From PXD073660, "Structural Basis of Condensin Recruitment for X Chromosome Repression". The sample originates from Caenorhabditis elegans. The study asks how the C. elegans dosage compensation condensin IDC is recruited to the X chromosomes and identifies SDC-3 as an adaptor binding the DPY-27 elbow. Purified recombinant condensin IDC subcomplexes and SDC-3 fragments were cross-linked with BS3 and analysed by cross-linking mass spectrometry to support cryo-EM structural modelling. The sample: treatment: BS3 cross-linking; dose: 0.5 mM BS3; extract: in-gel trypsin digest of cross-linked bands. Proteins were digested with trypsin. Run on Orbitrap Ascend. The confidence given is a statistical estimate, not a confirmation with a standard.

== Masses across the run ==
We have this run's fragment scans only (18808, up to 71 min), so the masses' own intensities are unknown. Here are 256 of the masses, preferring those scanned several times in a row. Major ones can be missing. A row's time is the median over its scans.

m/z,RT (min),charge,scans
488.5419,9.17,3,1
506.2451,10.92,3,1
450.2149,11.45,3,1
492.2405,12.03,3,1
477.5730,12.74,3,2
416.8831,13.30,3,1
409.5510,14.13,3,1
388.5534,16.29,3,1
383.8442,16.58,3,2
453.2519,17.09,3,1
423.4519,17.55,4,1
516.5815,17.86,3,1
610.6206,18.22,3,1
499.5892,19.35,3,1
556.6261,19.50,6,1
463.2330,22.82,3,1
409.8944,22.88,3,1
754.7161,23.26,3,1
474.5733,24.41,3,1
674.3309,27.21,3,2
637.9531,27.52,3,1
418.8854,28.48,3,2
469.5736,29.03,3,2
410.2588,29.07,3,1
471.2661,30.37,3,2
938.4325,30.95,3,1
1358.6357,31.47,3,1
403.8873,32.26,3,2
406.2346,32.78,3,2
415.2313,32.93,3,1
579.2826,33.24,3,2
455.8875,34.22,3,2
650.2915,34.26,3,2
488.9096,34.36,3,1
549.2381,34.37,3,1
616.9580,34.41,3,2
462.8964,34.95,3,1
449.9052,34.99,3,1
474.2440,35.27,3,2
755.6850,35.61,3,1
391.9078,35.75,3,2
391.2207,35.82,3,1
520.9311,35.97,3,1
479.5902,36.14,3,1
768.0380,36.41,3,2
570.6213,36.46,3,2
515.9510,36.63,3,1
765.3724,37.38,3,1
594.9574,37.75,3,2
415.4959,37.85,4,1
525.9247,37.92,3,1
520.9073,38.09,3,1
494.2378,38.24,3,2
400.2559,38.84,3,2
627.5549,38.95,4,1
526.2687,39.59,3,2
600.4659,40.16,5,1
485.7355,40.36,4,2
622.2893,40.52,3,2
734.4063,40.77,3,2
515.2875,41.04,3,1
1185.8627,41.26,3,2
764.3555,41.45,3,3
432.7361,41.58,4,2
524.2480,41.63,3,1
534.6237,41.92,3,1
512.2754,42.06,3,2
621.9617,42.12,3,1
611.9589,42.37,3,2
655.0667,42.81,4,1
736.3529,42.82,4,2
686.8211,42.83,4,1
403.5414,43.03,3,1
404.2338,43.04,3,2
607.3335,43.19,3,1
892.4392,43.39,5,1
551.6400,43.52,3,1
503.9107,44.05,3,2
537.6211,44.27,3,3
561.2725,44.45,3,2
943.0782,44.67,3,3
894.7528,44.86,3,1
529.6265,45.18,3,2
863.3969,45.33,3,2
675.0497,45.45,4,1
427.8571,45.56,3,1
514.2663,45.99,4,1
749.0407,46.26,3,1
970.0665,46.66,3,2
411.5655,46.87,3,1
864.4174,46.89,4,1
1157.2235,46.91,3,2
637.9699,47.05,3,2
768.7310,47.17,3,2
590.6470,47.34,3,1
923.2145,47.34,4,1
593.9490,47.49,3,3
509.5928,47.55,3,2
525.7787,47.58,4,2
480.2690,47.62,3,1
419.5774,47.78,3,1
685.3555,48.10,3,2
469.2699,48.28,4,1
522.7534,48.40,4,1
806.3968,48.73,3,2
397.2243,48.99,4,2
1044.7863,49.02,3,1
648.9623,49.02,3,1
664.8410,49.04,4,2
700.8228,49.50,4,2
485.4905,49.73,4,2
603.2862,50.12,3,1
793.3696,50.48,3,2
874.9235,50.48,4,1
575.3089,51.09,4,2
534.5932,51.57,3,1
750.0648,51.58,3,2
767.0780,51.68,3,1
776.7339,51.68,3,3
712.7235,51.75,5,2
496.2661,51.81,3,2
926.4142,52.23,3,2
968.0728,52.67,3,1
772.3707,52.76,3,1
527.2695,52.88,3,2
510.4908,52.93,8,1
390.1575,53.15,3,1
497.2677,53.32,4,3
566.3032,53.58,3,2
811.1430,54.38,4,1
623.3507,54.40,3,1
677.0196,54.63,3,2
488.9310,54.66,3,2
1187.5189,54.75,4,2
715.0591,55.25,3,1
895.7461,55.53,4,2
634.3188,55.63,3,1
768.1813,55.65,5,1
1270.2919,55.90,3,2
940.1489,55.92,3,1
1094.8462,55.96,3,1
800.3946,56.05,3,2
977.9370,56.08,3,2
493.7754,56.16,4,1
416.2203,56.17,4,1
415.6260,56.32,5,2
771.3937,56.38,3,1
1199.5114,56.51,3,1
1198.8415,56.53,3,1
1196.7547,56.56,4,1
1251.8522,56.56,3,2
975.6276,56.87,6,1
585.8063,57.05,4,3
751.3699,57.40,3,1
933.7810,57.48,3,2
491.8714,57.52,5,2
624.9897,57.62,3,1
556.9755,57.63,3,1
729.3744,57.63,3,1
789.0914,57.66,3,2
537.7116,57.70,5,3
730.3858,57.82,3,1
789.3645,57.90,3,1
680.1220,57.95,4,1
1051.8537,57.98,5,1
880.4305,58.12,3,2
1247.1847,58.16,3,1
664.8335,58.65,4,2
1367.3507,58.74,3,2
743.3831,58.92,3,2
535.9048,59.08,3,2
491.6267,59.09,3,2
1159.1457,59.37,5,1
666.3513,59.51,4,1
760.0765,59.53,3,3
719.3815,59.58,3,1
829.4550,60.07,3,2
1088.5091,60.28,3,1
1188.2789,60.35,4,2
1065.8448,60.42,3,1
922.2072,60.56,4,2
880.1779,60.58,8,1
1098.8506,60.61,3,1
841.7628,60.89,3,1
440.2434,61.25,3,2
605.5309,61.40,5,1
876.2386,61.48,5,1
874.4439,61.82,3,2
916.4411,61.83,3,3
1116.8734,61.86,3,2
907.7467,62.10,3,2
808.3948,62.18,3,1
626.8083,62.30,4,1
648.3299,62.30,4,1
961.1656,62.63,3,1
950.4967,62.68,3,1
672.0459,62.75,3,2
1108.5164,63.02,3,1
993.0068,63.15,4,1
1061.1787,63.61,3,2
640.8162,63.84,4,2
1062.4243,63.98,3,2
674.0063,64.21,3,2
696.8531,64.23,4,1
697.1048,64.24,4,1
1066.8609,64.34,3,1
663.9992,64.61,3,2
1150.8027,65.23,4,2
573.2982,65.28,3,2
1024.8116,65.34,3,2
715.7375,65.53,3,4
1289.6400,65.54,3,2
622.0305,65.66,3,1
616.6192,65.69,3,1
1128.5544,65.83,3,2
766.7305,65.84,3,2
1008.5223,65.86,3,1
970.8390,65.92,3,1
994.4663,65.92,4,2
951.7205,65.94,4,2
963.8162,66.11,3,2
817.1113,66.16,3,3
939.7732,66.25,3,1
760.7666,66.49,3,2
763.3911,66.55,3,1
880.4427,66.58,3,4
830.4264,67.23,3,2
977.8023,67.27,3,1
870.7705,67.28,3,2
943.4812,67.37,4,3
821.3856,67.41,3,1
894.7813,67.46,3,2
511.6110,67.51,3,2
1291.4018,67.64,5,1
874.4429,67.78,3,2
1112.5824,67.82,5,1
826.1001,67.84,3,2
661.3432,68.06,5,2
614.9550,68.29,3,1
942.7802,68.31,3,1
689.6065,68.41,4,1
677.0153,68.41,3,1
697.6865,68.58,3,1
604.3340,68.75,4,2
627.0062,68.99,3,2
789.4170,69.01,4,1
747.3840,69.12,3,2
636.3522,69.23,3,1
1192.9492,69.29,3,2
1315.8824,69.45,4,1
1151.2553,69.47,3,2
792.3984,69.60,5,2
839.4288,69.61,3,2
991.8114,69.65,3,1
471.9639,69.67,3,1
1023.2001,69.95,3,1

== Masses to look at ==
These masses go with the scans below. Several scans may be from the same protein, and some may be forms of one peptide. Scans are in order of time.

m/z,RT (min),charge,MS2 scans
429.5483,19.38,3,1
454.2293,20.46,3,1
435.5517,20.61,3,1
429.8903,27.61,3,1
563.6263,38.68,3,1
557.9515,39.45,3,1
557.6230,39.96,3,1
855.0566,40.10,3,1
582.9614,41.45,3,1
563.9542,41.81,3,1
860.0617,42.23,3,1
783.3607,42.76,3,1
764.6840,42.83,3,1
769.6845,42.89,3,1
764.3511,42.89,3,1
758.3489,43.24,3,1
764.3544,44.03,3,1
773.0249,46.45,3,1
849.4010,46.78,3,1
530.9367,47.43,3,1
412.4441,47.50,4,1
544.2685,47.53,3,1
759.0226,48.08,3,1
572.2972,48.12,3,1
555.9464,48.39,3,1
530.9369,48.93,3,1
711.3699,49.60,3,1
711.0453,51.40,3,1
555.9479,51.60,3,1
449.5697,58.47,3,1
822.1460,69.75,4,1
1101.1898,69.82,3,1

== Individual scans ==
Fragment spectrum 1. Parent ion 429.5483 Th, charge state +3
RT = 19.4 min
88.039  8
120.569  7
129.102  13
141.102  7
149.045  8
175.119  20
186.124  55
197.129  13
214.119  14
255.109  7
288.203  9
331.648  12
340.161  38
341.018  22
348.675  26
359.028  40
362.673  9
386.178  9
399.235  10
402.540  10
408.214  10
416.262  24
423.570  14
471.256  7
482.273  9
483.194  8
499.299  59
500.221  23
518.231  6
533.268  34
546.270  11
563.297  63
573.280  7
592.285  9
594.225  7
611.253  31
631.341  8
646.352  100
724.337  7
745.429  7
Suggested sequence: DRNNQ(-nh3)IM(ox)QLR, probability 60% / DRNN(-nh3)QIM(ox)QLR, probability 15% / another sequence or form, probability 25%
Localization is not certain.
What each peak is for the first candidate: 175.119 (y1), 288.203 (y2), 416.262 (y3), 563.297 (y4), 386.178 (b3), 500.221 (b4), 611.253 (b5), 724.337 (b6), 362.673 (b6(2+)), 399.235 (y3-17), 499.299 (y4-64), 546.270 (y4-17), 255.109 (b2-17), 483.194 (b4-17), 594.225 (b5-17), 88.039 (a1), 408.214 (prec-64(3+))

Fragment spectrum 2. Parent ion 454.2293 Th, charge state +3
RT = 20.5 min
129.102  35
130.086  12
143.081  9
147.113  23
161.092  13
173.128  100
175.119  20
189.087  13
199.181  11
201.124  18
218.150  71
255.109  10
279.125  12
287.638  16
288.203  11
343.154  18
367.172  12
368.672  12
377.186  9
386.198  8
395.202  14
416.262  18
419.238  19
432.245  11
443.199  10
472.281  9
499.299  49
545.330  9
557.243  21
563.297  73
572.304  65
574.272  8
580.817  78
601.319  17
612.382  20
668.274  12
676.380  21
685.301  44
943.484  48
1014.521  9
Suggested sequence: (cam)-DRNNQIM(ox)QLR, probability 40% / D(cam)RNNQIM(ox)QLR, probability 20% / another sequence or form, probability 40%
Localization is not certain.
What each peak is for the first candidate: 175.119 (y1), 288.203 (y2), 416.262 (y3), 563.297 (y4), 676.380 (y5), 443.199 (b3), 557.243 (b4), 279.125 (b4(2+)), 685.301 (b5), 343.154 (b5(2+)), 499.299 (y4-64), 612.382 (y5-64), 668.274 (b5-17)

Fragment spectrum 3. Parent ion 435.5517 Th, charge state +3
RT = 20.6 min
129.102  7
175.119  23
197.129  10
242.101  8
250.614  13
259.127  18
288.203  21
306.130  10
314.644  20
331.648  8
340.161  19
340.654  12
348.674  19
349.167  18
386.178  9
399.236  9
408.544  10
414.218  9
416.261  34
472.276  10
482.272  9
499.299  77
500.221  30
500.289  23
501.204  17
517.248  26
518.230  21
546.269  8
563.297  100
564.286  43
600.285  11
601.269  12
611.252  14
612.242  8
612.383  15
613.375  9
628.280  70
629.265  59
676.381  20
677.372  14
Suggested sequence: DRNNQ(deam)IM(ox)QLR, probability 50% / DRNN(deam)QIM(ox)QLR, probability 15% / DRNNQIM(ox)QLR selected as M+1, probability 15% / another sequence or form, probability 20%
What each peak is for the first candidate: 175.119 (y1), 288.203 (y2), 416.261 (y3), 563.297 (y4), 676.381 (y5), 386.178 (b3), 500.221 (b4), 250.614 (b4(2+)), 629.265 (b5), 399.236 (y3-17), 499.299 (y4-64), 546.269 (y4-17), 612.383 (y5-64), 242.101 (b4-17(2+)), 611.252 (b5-18), 612.242 (b5-17), 306.130 (b5-18(2+)), 601.269 (a5), 414.218 (prec-64(3+)), 518.230 (internal Q(deam)IM(ox)Q)

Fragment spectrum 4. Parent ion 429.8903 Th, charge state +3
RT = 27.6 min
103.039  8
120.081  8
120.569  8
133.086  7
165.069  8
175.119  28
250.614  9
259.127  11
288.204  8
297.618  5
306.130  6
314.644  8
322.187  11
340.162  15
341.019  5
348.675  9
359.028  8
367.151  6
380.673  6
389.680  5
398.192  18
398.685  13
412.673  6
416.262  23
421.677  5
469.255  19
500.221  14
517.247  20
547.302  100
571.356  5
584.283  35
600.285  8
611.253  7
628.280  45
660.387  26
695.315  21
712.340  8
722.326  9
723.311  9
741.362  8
Suggested sequence: DRNNQIMQLR, probability 99%
What each peak is: 175.119 (y1), 288.204 (y2), 416.262 (y3), 547.302 (y4), 660.387 (y5), 500.221 (b4), 250.614 (b4(2+)), 628.280 (b5), 314.644 (b5(2+)), 741.362 (b6), 322.187 (y5-17(2+)), 611.253 (b5-17), 306.130 (b5-17(2+)), 600.285 (a5)

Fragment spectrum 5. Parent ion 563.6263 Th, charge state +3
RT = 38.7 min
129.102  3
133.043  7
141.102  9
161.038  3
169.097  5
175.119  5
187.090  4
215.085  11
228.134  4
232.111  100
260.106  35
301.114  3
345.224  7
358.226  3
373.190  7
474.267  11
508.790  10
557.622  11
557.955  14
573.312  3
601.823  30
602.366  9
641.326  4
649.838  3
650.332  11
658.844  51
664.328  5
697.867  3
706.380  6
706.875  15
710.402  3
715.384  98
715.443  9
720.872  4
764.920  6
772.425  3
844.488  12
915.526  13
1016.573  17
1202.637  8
Suggested sequence: C(cam)VLNGETAEIKEGIR, probability 99%
What each peak is: 175.119 (y1), 345.224 (y3), 474.267 (y4), 602.366 (y5), 715.443 (y6), 358.226 (y6(2+)), 844.488 (y7), 915.526 (y8), 1016.573 (y9), 508.790 (y9(2+)), 573.312 (y10(2+)), 1202.637 (y11), 601.823 (y11(2+)), 658.844 (y12(2+)), 715.384 (y13(2+)), 764.920 (y14(2+)), 260.106 (b2), 373.190 (b3), 649.838 (y12-18(2+)), 650.332 (y12-17(2+)), 706.380 (y13-18(2+)), 706.875 (y13-17(2+)), 133.043 (a1), 232.111 (a2), 557.622 (prec-18(3+)), 557.955 (prec-17(3+)), 228.134 (internal LN), 301.114 (internal NGE)

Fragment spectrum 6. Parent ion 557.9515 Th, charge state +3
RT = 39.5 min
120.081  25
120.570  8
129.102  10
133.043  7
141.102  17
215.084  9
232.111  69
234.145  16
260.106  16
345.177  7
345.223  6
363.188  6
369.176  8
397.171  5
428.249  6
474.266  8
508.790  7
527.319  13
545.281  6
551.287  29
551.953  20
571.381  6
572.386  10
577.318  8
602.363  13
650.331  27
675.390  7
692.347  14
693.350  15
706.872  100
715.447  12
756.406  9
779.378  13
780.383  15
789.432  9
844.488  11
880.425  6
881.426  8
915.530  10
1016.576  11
Relative to scan 5, the neutral mass is about 17.02 Da lighter. Shared peaks include scan 5's y3, y4, y5, y6, y7, y8, y9 and y9(2+). Shifted by that mass, divided by the ion's charge: scan 5's y12(2+) to 650.331, y13(2+) to 706.872, y14(2+) to 756.406.
Suggested sequence: C(cam)VLN(-nh3)GETAEIKEGIR, probability 70% / another sequence or form, probability 30%
What each peak is: 345.223 (y3), 474.266 (y4), 602.363 (y5), 715.447 (y6), 844.488 (y7), 915.530 (y8), 1016.576 (y9), 508.790 (y9(2+)), 650.331 (y12(2+)), 706.872 (y13(2+)), 756.406 (y14(2+)), 260.106 (b2), 133.043 (a1), 232.111 (a2), 397.171 (internal LN(-nh3)GE), 428.249 (internal IKEG)

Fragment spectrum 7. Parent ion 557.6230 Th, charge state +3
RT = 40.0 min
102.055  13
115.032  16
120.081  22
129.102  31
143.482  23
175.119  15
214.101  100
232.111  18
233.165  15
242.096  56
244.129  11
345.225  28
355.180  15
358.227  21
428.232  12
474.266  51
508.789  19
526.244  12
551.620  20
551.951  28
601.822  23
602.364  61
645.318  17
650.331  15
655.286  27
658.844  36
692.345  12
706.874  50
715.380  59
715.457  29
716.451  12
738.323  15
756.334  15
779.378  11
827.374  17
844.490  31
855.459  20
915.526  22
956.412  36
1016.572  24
Suggested sequence: no confident match

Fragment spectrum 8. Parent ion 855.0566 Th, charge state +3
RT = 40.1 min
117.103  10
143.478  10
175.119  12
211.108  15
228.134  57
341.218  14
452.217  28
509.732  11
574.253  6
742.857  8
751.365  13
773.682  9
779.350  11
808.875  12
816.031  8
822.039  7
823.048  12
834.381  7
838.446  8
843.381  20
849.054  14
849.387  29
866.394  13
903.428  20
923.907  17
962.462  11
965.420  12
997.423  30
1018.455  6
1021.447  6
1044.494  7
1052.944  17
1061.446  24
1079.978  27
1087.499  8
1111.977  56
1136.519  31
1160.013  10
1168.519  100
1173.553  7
Suggested sequence: VQLTQM(ox)DDDQLLEN(deam)EQEARDR, probability 98%
What each peak is: 175.119 (y1), 903.428 (y7), 452.217 (y7(2+)), 1018.455 (y8), 509.732 (y8(2+)), 574.253 (y9(2+)), 751.365 (y12(2+)), 808.875 (y13(2+)), 866.394 (y14(2+)), 923.907 (y15(2+)), 997.423 (y16(2+)), 1061.446 (y17(2+)), 1111.977 (y18(2+)), 1168.519 (y19(2+)), 779.350 (y19(3+)), 822.039 (y20(3+)), 228.134 (b2), 341.218 (b3), 742.857 (y12-17(2+)), 965.420 (y16-64(2+)), 1052.944 (y17-17(2+)), 1079.978 (y18-64(2+)), 1136.519 (y19-64(2+)), 1160.013 (y19-17(2+)), 211.108 (b2-17), 849.054 (prec-18(3+)), 849.387 (prec-17(3+))

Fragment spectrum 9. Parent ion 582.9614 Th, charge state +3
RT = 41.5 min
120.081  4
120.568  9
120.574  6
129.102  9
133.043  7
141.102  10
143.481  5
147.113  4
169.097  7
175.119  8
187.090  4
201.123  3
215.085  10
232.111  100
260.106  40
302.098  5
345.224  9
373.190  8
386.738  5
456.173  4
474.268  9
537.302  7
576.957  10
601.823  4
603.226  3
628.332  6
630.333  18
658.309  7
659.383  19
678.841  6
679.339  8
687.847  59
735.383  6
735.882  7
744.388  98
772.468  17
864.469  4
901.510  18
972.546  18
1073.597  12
Suggested sequence: C(cam)VLNGETAEIK(cm)EGIR, probability 30% / another sequence or form, probability 70%
What each peak is: 175.119 (y1), 345.224 (y3), 474.268 (y4), 687.847 (y12(2+)), 744.388 (y13(2+)), 260.106 (b2), 373.190 (b3), 678.841 (y12-18(2+)), 679.339 (y12-17(2+)), 735.383 (y13-18(2+)), 735.882 (y13-17(2+)), 133.043 (a1), 232.111 (a2), 576.957 (prec-18(3+))

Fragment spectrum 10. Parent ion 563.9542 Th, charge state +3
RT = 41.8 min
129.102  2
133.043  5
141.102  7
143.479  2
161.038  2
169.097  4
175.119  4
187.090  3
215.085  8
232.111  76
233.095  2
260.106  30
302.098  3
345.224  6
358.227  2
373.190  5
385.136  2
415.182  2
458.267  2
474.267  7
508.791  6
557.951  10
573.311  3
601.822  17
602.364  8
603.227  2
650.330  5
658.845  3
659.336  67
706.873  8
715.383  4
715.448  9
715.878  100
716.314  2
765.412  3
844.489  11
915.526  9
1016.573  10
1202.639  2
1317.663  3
Compared with scan 5, this peptide measures about 0.98 Da heavier. Shared peaks include scan 5's y6(2+), y7, y8, y9, y9(2+), y10(2+), y11 and y11(2+). Shifted by that mass, divided by the ion's charge: scan 5's y12(2+) to 659.336, y13(2+) to 715.878, y14(2+) to 765.412.
Suggested sequence: C(cam)VLN(deam)GETAEIKEGIR, probability 99%
What each peak is: 175.119 (y1), 345.224 (y3), 474.267 (y4), 602.364 (y5), 715.448 (y6), 358.227 (y6(2+)), 844.489 (y7), 915.526 (y8), 458.267 (y8(2+)), 1016.573 (y9), 508.791 (y9(2+)), 573.311 (y10(2+)), 1202.639 (y11), 601.822 (y11(2+)), 1317.663 (y12), 659.336 (y12(2+)), 715.878 (y13(2+)), 765.412 (y14(2+)), 260.106 (b2), 373.190 (b3), 650.330 (y12-18(2+)), 706.873 (y13-18(2+)), 133.043 (a1), 232.111 (a2), 557.951 (prec-18(3+)), 302.098 (internal N(deam)GE), 415.182 (internal LN(deam)GE)

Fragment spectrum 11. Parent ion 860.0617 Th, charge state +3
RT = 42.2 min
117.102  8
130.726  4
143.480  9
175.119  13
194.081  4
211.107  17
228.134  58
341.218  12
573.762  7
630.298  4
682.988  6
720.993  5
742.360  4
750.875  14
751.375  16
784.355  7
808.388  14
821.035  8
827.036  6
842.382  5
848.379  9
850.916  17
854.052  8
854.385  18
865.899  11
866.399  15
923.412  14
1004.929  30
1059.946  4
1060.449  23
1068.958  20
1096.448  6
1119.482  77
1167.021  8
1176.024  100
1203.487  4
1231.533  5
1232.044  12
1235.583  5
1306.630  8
Compared with scan 8, the neutral mass is about 15.02 Da heavier. The peaks in common include that scan's b2, b3 and y1. Moved by the same mass, divided by the ion's charge: that scan's y16(2+) to 1004.929, y17(2+) to 1068.958, y18(2+) to 1119.482, y19(2+) to 1176.024, y19(3+) to 784.355.
Suggested sequence: VQLTQM(diox)DDDQLLENEQEARDR, probability 90%
What each peak is: 175.119 (y1), 573.762 (y9(2+)), 630.298 (y10(2+)), 750.875 (y12(2+)), 808.388 (y13(2+)), 865.899 (y14(2+)), 923.412 (y15(2+)), 1004.929 (y16(2+)), 1068.958 (y17(2+)), 1119.482 (y18(2+)), 1176.024 (y19(2+)), 784.355 (y19(3+)), 827.036 (y20(3+)), 228.134 (b2), 341.218 (b3), 848.379 (b7), 742.360 (y12-17(2+)), 1059.946 (y17-18(2+)), 1060.449 (y17-17(2+)), 1167.021 (y19-18(2+)), 1231.533 (y20-17(2+)), 211.107 (b2-17), 854.052 (prec-18(3+)), 854.385 (prec-17(3+)), 751.375 (y12(2+) isotope), 866.399 (y14(2+) isotope), 1232.044 (y20-17(2+) isotope)

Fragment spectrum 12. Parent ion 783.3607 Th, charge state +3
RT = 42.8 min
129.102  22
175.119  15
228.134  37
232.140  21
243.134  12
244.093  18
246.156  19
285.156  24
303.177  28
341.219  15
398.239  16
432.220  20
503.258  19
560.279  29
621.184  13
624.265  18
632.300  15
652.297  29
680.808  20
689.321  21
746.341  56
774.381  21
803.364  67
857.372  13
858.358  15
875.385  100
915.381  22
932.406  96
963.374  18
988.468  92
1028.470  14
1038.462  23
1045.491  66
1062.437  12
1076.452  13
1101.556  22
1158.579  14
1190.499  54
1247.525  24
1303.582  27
Suggested sequence: unknown

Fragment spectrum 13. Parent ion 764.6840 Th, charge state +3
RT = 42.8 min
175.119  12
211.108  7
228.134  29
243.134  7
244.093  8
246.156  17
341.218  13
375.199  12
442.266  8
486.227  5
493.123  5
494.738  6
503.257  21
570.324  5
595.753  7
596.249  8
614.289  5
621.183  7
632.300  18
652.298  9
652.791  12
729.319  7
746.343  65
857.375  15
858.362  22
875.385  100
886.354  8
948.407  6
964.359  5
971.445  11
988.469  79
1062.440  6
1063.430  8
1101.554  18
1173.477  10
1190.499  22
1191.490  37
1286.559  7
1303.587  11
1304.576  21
Suggested sequence: VQLTQM(ox)DDDQLLENEQEAR selected as M+1, probability 90%
What each peak is: 175.119 (y1), 246.156 (y2), 375.199 (y3), 503.257 (y4), 632.300 (y5), 746.343 (y6), 875.385 (y7), 988.469 (y8), 494.738 (y8(2+)), 1101.554 (y9), 228.134 (b2), 341.218 (b3), 442.266 (b4), 570.324 (b5), 1062.440 (b9), 1190.499 (b10), 1303.587 (b11), 486.227 (y4-17), 614.289 (y5-18), 729.319 (y6-17), 857.375 (y7-18), 858.362 (y7-17), 971.445 (y8-17), 211.108 (b2-17), 1173.477 (b10-17), 1286.559 (b11-17), 243.134 (internal LE), 244.093 (internal DQ), 493.123 (internal M(ox)DDD)

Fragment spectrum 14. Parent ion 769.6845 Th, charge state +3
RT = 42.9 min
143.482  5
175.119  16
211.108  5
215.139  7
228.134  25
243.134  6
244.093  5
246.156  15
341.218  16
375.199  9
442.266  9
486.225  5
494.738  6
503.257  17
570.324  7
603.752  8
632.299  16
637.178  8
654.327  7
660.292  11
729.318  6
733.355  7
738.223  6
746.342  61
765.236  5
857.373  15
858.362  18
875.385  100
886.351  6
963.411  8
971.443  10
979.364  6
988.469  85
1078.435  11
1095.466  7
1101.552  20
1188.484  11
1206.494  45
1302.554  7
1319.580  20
Against scan 11, the neutral mass is about 271.13 Da lighter. The peaks in common include scan 11's b2, b3 and y1. Shifted by that mass, divided by the ion's charge: that scan's y10(2+) to 494.738 (y8(2+) here).
Suggested sequence: VQLTQM(diox)DDDQLLENEQEAR, probability 90%
What each peak is: 175.119 (y1), 246.156 (y2), 375.199 (y3), 503.257 (y4), 632.299 (y5), 746.342 (y6), 875.385 (y7), 988.469 (y8), 494.738 (y8(2+)), 1101.552 (y9), 228.134 (b2), 341.218 (b3), 442.266 (b4), 570.324 (b5), 733.355 (b6), 963.411 (b8), 1078.435 (b9), 1206.494 (b10), 1319.580 (b11), 729.318 (y6-17), 857.373 (y7-18), 858.362 (y7-17), 971.443 (y8-17), 211.108 (b2-17), 1188.484 (b10-18), 1302.554 (b11-17), 215.139 (internal LT), 243.134 (internal LE), 244.093 (internal DQ)

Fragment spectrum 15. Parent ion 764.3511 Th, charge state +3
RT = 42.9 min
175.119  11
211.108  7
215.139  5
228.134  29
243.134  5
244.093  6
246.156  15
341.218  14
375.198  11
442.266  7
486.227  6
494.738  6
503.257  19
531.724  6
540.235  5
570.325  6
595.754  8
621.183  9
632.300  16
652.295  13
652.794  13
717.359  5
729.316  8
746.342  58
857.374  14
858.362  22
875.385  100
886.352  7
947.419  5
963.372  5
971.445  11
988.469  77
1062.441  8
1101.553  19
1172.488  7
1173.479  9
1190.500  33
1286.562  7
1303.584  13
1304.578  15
Compared with scan 14, the neutral mass is about 16.00 Da lighter. The peaks in common include that scan's y3, y4, y5, y6, y7, y8, y8(2+) and y9. Shifted by that mass: that scan's b6 to 717.359, b8 to 947.419, b9 to 1062.441, b10 to 1190.500, b11 to 1303.584.
Suggested sequence: VQLTQM(ox)DDDQLLENEQEAR, probability 99%
What each peak is: 175.119 (y1), 246.156 (y2), 375.198 (y3), 503.257 (y4), 632.300 (y5), 746.342 (y6), 875.385 (y7), 988.469 (y8), 494.738 (y8(2+)), 1101.553 (y9), 228.134 (b2), 341.218 (b3), 442.266 (b4), 570.325 (b5), 717.359 (b6), 947.419 (b8), 1062.441 (b9), 1190.500 (b10), 1303.584 (b11), 486.227 (y4-17), 729.316 (y6-17), 857.374 (y7-18), 858.362 (y7-17), 971.445 (y8-17), 211.108 (b2-17), 1172.488 (b10-18), 1173.479 (b10-17), 1286.562 (b11-17), 215.139 (internal LT), 243.134 (internal LE), 244.093 (internal DQ), 1304.578 (b11 isotope)

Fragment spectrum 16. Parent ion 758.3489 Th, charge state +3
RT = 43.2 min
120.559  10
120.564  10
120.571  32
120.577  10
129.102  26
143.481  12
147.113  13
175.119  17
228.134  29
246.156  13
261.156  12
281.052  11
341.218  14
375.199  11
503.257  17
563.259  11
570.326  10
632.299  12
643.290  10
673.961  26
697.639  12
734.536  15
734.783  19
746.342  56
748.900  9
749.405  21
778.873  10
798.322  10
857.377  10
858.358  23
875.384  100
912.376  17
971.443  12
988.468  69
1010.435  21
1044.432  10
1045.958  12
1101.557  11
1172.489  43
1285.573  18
Suggested sequence: VQLTQM(ox)D(-h2o)DDQLLENEQEAR, probability 30% / VQLTQM(ox)DD(-h2o)DQLLENEQEAR, probability 30% / VQLTQM(ox)DDD(-h2o)QLLENEQEAR, probability 25% / another sequence or form, probability 15%
Localization is not certain.
What each peak is for the first candidate: 175.119 (y1), 246.156 (y2), 375.199 (y3), 503.257 (y4), 632.299 (y5), 746.342 (y6), 875.384 (y7), 988.468 (y8), 1101.557 (y9), 228.134 (b2), 341.218 (b3), 570.326 (b5), 1044.432 (b9), 1172.489 (b10), 1285.573 (b11), 857.377 (y7-18), 858.358 (y7-17), 971.443 (y8-17), 912.376 (b8-17)

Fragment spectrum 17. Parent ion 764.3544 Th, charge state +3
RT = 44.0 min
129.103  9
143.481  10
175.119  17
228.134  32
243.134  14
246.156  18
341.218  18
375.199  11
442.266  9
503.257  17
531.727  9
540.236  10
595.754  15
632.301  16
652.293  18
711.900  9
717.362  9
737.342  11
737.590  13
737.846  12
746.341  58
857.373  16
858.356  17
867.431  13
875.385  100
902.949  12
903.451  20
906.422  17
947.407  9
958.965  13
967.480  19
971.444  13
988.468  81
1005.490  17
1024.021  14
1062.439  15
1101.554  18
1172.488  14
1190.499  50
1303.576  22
The same precursor as scan 15. Shared peaks include scan 15's y2, y3, y4, y5, y6, y7, y8 and y9.
Suggested sequence: VQLTQM(ox)DDDQLLENEQEAR, probability 99%
What each peak is: 175.119 (y1), 246.156 (y2), 375.199 (y3), 503.257 (y4), 632.301 (y5), 746.341 (y6), 875.385 (y7), 988.468 (y8), 1101.554 (y9), 228.134 (b2), 341.218 (b3), 442.266 (b4), 717.362 (b6), 947.407 (b8), 1062.439 (b9), 1190.499 (b10), 1303.576 (b11), 857.373 (y7-18), 858.356 (y7-17), 971.444 (y8-17), 1172.488 (b10-18), 243.134 (internal LE)

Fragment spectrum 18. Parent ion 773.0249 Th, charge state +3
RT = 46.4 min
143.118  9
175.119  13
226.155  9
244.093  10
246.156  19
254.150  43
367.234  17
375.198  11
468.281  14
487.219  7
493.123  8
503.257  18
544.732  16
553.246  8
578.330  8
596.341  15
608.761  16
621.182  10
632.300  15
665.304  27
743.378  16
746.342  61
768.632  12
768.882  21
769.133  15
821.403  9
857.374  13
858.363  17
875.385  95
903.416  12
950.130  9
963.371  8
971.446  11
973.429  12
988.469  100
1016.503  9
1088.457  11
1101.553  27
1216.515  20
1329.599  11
Relative to scan 17, the neutral mass is about 26.01 Da heavier. The peaks in common include scan 17's y2, y3, y4, y5, y6, y7, y8 and y9. Moved by the same mass: that scan's b2 to 254.150, b3 to 367.234, b4 to 468.281, b6 to 743.378, b8 to 973.429.
Suggested sequence: (+26)-VQLTQM(ox)DDDQLLENEQEAR, probability 85% / another sequence or form, probability 15%
What each peak is: 175.119 (y1), 246.156 (y2), 375.198 (y3), 503.257 (y4), 632.300 (y5), 746.342 (y6), 875.385 (y7), 988.469 (y8), 1101.553 (y9), 254.150 (b2), 367.234 (b3), 468.281 (b4), 596.341 (b5), 743.378 (b6), 973.429 (b8), 1088.457 (b9), 1216.515 (b10), 1329.599 (b11), 857.374 (y7-18), 858.363 (y7-17), 971.446 (y8-17), 578.330 (b5-18), 226.155 (a2), 244.093 (internal DQ), 493.123 (internal M(ox)DDD)

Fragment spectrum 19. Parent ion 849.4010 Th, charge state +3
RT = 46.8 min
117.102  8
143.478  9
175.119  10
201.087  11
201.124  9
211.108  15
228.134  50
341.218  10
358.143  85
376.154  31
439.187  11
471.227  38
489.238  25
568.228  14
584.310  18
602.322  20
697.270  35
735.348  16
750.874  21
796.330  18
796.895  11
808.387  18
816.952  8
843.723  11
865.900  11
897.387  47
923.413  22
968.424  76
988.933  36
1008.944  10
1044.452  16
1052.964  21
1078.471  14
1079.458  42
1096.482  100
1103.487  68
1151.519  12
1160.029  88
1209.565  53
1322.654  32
Compared with scan 11, this peptide measures about 31.98 Da lighter. Shared peaks include that scan's b2, b3, y1, y12(2+), y13(2+), y14(2+) and y15(2+). Moved by the same mass, divided by the ion's charge: scan 11's y16(2+) to 988.933, y17(2+) to 1052.964, y18(2+) to 1103.487, y19(2+) to 1160.029.
Suggested sequence: VQLTQMDDDQLLENEQEARDR, probability 90%
What each peak is: 175.119 (y1), 750.874 (y12(2+)), 808.387 (y13(2+)), 865.900 (y14(2+)), 923.413 (y15(2+)), 988.933 (y16(2+)), 1052.964 (y17(2+)), 1103.487 (y18(2+)), 1160.029 (y19(2+)), 228.134 (b2), 341.218 (b3), 1044.452 (y17-17(2+)), 1151.519 (y19-17(2+)), 211.108 (b2-17), 843.723 (prec-17(3+))

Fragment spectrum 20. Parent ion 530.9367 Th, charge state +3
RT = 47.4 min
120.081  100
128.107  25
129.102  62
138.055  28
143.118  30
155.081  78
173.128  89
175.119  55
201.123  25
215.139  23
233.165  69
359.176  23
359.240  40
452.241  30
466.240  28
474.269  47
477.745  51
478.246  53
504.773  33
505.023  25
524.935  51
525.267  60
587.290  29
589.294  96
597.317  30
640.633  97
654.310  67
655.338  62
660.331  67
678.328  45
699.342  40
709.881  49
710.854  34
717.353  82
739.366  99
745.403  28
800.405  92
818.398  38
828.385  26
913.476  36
Suggested sequence: C(cam)KLFEIT(-h2o)GADDAIR, probability 50% / another sequence or form, probability 50%
What each peak is: 175.119 (y1), 359.240 (y3), 474.269 (y4), 589.294 (y5), 660.331 (y6), 717.353 (y7), 359.176 (y7(2+)), 913.476 (y9), 678.328 (b5), 466.240 (b8(2+)), 699.342 (y7-18), 524.935 (prec-18(3+)), 525.267 (prec-17(3+)), 120.081 (immonium F)

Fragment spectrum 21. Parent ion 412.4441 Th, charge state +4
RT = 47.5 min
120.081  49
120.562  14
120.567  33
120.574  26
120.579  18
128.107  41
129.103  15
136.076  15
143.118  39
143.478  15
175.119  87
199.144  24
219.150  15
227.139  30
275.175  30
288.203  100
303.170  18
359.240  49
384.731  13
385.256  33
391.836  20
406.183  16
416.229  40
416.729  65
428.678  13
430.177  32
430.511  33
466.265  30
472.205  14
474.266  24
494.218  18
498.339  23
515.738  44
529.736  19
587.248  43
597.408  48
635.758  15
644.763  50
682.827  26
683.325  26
Suggested sequence: no confident match

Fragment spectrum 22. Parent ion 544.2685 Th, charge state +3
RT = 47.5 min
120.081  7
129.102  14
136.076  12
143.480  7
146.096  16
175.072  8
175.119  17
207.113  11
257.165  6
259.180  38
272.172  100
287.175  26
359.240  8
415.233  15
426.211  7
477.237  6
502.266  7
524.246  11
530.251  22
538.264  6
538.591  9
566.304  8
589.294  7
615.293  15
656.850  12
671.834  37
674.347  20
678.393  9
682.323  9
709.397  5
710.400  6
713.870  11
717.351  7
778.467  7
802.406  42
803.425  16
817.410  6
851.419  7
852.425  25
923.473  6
Suggested sequence: C(cam)KLFEITGADDAIR and a sodium ion in place of a proton (+21.982 Da), position not fixed by the fragments, probability 40% / another sequence or form, probability 60%
What each peak is: 175.119 (y1), 359.240 (y3), 589.294 (y5), 717.351 (y7), 615.293 (y11(2+)), 671.834 (y12(2+)), 538.264 (prec-18(3+)), 538.591 (prec-17(3+)), 120.081 (immonium F)

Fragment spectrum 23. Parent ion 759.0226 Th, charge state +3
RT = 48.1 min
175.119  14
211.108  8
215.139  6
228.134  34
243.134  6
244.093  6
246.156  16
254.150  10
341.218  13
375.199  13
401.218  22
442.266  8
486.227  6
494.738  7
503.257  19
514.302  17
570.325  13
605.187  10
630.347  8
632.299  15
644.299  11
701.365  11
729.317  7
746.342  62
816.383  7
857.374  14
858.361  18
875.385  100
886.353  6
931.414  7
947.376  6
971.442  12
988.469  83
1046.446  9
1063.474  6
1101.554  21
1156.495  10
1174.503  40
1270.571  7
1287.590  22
Relative to scan 15, the neutral mass is about 15.99 Da lighter. The peaks in common include scan 15's y3, y4, y5, y6, y7, y8, y8(2+) and y9. Moved by the same mass: scan 15's b6 to 701.365, b8 to 931.414, b9 to 1046.446, b10 to 1174.503, b11 to 1287.590.
Suggested sequence: VQLTQMDDDQLLENEQEAR, probability 99%
What each peak is: 175.119 (y1), 246.156 (y2), 375.199 (y3), 503.257 (y4), 632.299 (y5), 746.342 (y6), 875.385 (y7), 988.469 (y8), 494.738 (y8(2+)), 1101.554 (y9), 228.134 (b2), 341.218 (b3), 442.266 (b4), 570.325 (b5), 701.365 (b6), 931.414 (b8), 1046.446 (b9), 1174.503 (b10), 1287.590 (b11), 486.227 (y4-17), 729.317 (y6-17), 857.374 (y7-18), 858.361 (y7-17), 971.442 (y8-17), 211.108 (b2-17), 1156.495 (b10-18), 1270.571 (b11-17), 215.139 (internal LT), 243.134 (internal LE), 244.093 (internal DQ)

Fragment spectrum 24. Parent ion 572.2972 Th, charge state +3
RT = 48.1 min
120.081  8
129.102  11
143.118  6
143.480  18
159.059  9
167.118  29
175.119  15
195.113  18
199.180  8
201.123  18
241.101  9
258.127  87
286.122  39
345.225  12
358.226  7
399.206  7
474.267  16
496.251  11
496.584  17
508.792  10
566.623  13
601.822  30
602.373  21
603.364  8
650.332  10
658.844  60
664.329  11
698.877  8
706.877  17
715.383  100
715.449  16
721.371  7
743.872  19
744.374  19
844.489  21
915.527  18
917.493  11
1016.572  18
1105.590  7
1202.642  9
Compared with scan 5, the neutral mass is about 26.01 Da heavier. Recurring here: scan 5's y7, y8, y9, y9(2+), y11, y11(2+), y12(2+) and y13(2+). Moved by the same mass: scan 5's b2 to 286.122, b3 to 399.206.
Suggested sequence: (+26)-C(cam)VLNGETAEIKEGIR, probability 85% / another sequence or form, probability 15%
What each peak is: 175.119 (y1), 345.225 (y3), 474.267 (y4), 715.449 (y6), 358.226 (y6(2+)), 844.489 (y7), 915.527 (y8), 1016.572 (y9), 508.792 (y9(2+)), 1202.642 (y11), 601.822 (y11(2+)), 658.844 (y12(2+)), 715.383 (y13(2+)), 286.122 (b2), 399.206 (b3), 650.332 (y12-17(2+)), 706.877 (y13-17(2+)), 159.059 (a1), 258.127 (a2), 566.623 (prec-17(3+))

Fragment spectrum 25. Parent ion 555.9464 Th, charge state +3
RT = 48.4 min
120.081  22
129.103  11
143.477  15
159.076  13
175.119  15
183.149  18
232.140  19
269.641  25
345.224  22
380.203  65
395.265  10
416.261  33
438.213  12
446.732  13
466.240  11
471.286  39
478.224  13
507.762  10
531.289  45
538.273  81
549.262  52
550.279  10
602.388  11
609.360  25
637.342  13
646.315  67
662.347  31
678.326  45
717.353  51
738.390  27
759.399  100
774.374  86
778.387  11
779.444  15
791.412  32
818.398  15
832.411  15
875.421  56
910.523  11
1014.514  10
Suggested sequence: no confident match

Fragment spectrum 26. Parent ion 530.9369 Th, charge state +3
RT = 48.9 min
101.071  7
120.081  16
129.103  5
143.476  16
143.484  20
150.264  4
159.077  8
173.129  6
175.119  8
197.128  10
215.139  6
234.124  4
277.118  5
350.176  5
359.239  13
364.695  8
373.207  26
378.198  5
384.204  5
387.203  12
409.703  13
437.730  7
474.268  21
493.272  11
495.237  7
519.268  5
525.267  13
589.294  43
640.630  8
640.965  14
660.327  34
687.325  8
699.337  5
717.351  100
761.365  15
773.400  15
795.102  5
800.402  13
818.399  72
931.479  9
Suggested sequence: C(cam)KLFE(-h2o)ITGADDAIR, probability 85% / another sequence or form, probability 15%
What each peak is: 175.119 (y1), 359.239 (y3), 474.268 (y4), 589.294 (y5), 717.351 (y7), 818.399 (y8), 409.703 (y8(2+)), 773.400 (b6), 387.203 (b6(2+)), 437.730 (b7(2+)), 931.479 (b8), 699.337 (y7-18), 350.176 (y7-18(2+)), 384.204 (b3-18), 378.198 (b6-18(2+)), 159.077 (internal TG), 197.128 (internal IT-18), 215.139 (internal IT), 120.081 (immonium F)

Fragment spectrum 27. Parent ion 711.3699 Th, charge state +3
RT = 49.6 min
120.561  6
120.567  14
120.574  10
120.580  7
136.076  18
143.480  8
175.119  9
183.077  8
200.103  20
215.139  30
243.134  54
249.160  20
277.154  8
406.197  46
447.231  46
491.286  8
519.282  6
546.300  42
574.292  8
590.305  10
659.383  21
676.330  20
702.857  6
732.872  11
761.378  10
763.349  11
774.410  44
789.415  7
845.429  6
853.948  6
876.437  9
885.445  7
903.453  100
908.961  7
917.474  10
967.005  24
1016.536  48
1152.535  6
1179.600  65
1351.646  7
Suggested sequence: AQVQQLIN(deam)KM(ox)SIEQELSR, probability 80% / another sequence or form, probability 20%
What each peak is: 175.119 (y1), 761.378 (y6), 1351.646 (y11), 676.330 (y11(2+)), 732.872 (y12(2+)), 789.415 (y13(2+)), 917.474 (y15(2+)), 967.005 (y16(2+)), 200.103 (b2), 908.961 (y15-17(2+)), 183.077 (b2-17)

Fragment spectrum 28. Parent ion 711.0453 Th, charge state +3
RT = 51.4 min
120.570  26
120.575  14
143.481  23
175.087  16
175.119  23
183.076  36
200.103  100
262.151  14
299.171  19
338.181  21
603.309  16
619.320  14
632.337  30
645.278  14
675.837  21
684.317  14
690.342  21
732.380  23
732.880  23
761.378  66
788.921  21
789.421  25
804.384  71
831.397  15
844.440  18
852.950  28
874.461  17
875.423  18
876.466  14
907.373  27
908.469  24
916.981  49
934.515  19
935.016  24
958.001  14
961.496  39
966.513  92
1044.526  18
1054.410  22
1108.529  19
Suggested sequence: AQVQQLINKM(ox)SIEQELSR, probability 99%
What each peak is: 175.119 (y1), 262.151 (y2), 632.337 (y5), 761.378 (y6), 874.461 (y7), 961.496 (y8), 1108.529 (y9), 675.837 (y11(2+)), 732.380 (y12(2+)), 788.921 (y13(2+)), 852.950 (y14(2+)), 916.981 (y15(2+)), 966.513 (y16(2+)), 200.103 (b2), 299.171 (b3), 1044.526 (y9-64), 844.440 (y14-17(2+)), 908.469 (y15-17(2+)), 934.515 (y16-64(2+)), 958.001 (y16-17(2+)), 183.076 (b2-17), 732.880 (y12(2+) isotope), 789.421 (y13(2+) isotope), 935.016 (y16-64(2+) isotope)

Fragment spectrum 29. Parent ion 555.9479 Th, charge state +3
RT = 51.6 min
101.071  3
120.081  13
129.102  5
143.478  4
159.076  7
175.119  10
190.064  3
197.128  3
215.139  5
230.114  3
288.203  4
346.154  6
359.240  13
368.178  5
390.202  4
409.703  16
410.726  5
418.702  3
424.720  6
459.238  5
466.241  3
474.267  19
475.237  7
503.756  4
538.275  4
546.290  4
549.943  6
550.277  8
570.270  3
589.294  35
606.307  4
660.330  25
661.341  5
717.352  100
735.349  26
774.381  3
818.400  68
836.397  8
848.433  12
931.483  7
Suggested sequence: C(cam)K(cam)LFEITGADDAIR, probability 45% / (cam)-C(cam)KLFEITGADDAIR, probability 30% / another sequence or form, probability 25%
Localization is not certain.
What each peak is for the first candidate: 175.119 (y1), 288.203 (y2), 359.240 (y3), 474.267 (y4), 589.294 (y5), 660.330 (y6), 717.352 (y7), 818.400 (y8), 409.703 (y8(2+)), 931.483 (y9), 466.241 (y9(2+)), 346.154 (b2), 459.238 (b3), 606.307 (b4), 735.349 (b5), 368.178 (b5(2+)), 848.433 (b6), 424.720 (b6(2+)), 503.756 (b8(2+)), 549.943 (prec-18(3+)), 550.277 (prec-17(3+)), 159.076 (internal TG), 197.128 (internal IT-18), 215.139 (internal IT), 230.114 (internal TGA), 390.202 (internal LFE), 120.081 (immonium F)

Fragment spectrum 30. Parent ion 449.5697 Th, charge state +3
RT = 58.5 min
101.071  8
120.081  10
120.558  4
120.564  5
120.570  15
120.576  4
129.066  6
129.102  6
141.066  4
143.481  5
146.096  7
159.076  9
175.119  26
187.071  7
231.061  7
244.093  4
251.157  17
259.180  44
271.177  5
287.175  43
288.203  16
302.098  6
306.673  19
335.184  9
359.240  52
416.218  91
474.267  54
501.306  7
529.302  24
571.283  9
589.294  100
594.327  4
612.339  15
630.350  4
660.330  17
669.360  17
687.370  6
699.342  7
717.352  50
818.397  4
Compared with scan 26, this peptide measures about 244.10 Da lighter. Shared peaks include that scan's y1, y3, y4, y5, y7 and y8. Moved by the same mass: scan 26's b6 to 529.302 (b4 here), b8 to 687.370 (b6 here).
Suggested sequence: (+26)-LFEITGADDAIR, probability 90%
What each peak is: 175.119 (y1), 288.203 (y2), 359.240 (y3), 474.267 (y4), 589.294 (y5), 660.330 (y6), 717.352 (y7), 818.397 (y8), 287.175 (b2), 416.218 (b3), 529.302 (b4), 630.350 (b5), 687.370 (b6), 271.177 (y2-17), 571.283 (y5-18), 699.342 (y7-18), 612.339 (b5-18), 669.360 (b6-18), 259.180 (a2), 501.306 (a4), 101.071 (internal GA-28), 129.066 (internal GA), 141.066 (internal TG-18), 159.076 (internal TG), 187.071 (internal AD), 231.061 (internal DD), 244.093 (internal GAD), 302.098 (internal ADD), 120.081 (immonium F)

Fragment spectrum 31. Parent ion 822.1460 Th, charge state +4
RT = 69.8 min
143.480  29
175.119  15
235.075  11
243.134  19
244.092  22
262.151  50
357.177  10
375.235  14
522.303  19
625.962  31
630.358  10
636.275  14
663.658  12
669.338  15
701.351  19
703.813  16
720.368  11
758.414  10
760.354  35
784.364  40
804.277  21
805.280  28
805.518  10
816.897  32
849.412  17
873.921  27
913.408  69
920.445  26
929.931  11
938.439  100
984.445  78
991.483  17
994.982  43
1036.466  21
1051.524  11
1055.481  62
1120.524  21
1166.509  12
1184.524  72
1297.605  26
Suggested sequence: SM(ox)C(cam)SLVWRPSADILNELIEAAEDM(ox)FISR, probability 99%
What each peak is: 175.119 (y1), 262.151 (y2), 375.235 (y3), 522.303 (y4), 669.338 (y5), 784.364 (y6), 913.408 (y7), 984.445 (y8), 1055.481 (y9), 1184.524 (y10), 1297.605 (y11), 235.075 (b2), 1036.466 (b8), 703.813 (b12(2+)), 760.354 (b13(2+)), 816.897 (b14(2+)), 873.921 (b15(2+)), 938.439 (b16(2+)), 994.982 (b17(2+)), 1051.524 (b18(2+)), 720.368 (y6-64), 849.412 (y7-64), 920.445 (y8-64), 991.483 (y9-64), 1120.524 (y10-64), 1166.509 (y10-18), 929.931 (b16-17(2+)), 243.134 (internal EL), 244.092 (internal NE), 357.177 (internal LNE)

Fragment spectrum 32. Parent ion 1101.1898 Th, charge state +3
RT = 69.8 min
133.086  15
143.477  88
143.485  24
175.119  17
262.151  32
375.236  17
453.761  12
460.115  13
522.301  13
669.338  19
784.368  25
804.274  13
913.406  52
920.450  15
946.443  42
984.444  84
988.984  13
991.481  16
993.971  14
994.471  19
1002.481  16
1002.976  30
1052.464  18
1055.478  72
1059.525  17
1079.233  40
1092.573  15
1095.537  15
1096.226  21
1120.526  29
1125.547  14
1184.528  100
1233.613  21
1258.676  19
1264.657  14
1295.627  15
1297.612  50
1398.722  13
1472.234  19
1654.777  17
Suggested sequence: SM(diox)C(cam)SLVWRPSADILNELIEAAEDM(ox)FISR, probability 20% / SMC(cam)SLVW(diox)RPSADILNELIEAAEDM(ox)FISR, probability 20% / another sequence or form, probability 60%
Localization is not certain.
What each peak is for the first candidate: 175.119 (y1), 262.151 (y2), 375.236 (y3), 522.301 (y4), 669.338 (y5), 784.368 (y6), 913.406 (y7), 984.444 (y8), 1055.478 (y9), 1184.528 (y10), 1297.612 (y11), 1125.547 (y20(2+)), 1052.464 (b8), 946.443 (b16(2+)), 1002.976 (b17(2+)), 1059.525 (b18(2+)), 920.450 (y8-64), 991.481 (y9-64), 1120.526 (y10-64), 1233.613 (y11-64), 988.984 (y17-18(2+)), 993.971 (b17-18(2+)), 994.471 (b17-17(2+))

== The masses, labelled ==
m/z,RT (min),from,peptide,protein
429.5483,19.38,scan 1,DRNNQ(-nh3)IM(ox)QLR (uncertain),"dpy-28, if the peptide is right"
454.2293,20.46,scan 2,(cam)-DRNNQIM(ox)QLR (only a guess),"dpy-28, if the peptide is right"
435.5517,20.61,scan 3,DRNNQ(deam)IM(ox)QLR (uncertain),"dpy-28, if the peptide is right"
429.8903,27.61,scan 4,DRNNQIMQLR,dpy-28
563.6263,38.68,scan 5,C(cam)VLNGETAEIKEGIR,dpy-28
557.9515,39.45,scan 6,C(cam)VLN(-nh3)GETAEIKEGIR (uncertain),"dpy-28, if the peptide is right"
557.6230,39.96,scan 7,unknown,-
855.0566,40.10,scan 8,VQLTQM(ox)DDDQLLEN(deam)EQEARDR,dpy-28
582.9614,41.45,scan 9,C(cam)VLNGETAEIK(cm)EGIR (only a guess),"dpy-28, if the peptide is right"
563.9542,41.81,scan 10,C(cam)VLN(deam)GETAEIKEGIR,dpy-28
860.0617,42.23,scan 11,VQLTQM(diox)DDDQLLENEQEARDR,dpy-28
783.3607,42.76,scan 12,unknown,-
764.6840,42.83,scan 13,VQLTQM(ox)DDDQLLENEQEAR selected as M+1,dpy-28
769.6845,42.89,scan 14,VQLTQM(diox)DDDQLLENEQEAR,dpy-28
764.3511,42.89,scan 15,VQLTQM(ox)DDDQLLENEQEAR,dpy-28
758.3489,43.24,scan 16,VQLTQM(ox)D(-h2o)DDQLLENEQEAR (site uncertain),dpy-28
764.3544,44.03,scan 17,VQLTQM(ox)DDDQLLENEQEAR,dpy-28
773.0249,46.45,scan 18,(+26)-VQLTQM(ox)DDDQLLENEQEAR,dpy-28
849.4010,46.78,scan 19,VQLTQMDDDQLLENEQEARDR,dpy-28
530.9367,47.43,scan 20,C(cam)KLFEIT(-h2o)GADDAIR (uncertain),"dpy-28, if the peptide is right"
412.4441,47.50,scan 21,unknown,-
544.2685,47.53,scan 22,"C(cam)KLFEITGADDAIR and a sodium ion in place of a proton (+21.982 Da), position not fixed by the fragments (only a guess)","dpy-28, if the peptide is right"
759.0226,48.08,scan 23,VQLTQMDDDQLLENEQEAR,dpy-28
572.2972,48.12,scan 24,(+26)-C(cam)VLNGETAEIKEGIR,dpy-28
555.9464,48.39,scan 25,unknown,-
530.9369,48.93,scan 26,C(cam)KLFE(-h2o)ITGADDAIR,dpy-28
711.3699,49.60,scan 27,AQVQQLIN(deam)KM(ox)SIEQELSR (uncertain),"dpy-28, if the peptide is right"
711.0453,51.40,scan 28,AQVQQLINKM(ox)SIEQELSR,dpy-28
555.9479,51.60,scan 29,C(cam)K(cam)LFEITGADDAIR (only a guess),"dpy-28, if the peptide is right"
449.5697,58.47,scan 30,(+26)-LFEITGADDAIR,dpy-28
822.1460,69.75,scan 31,SM(ox)C(cam)SLVWRPSADILNELIEAAEDM(ox)FISR,dpy-28
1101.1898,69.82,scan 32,SM(diox)C(cam)SLVWRPSADILNELIEAAEDM(ox)FISR (only a guess),"dpy-28, if the peptide is right"

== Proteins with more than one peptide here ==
- Scans 4, 5, 8, 10, 11, 13, 14, 15, 16, 17, 18, 19, 23, 24, 26, 28, 30 and 31: 8 peptides of Condensin complex subunit 1 (dpy-28, Q9U2M1). These scans cover residues 653-699, 707-721 and 726-767 of its 1499 residues. Scans 1, 2, 3, 6, 9, 20, 22, 27, 29 and 32 may belong here too.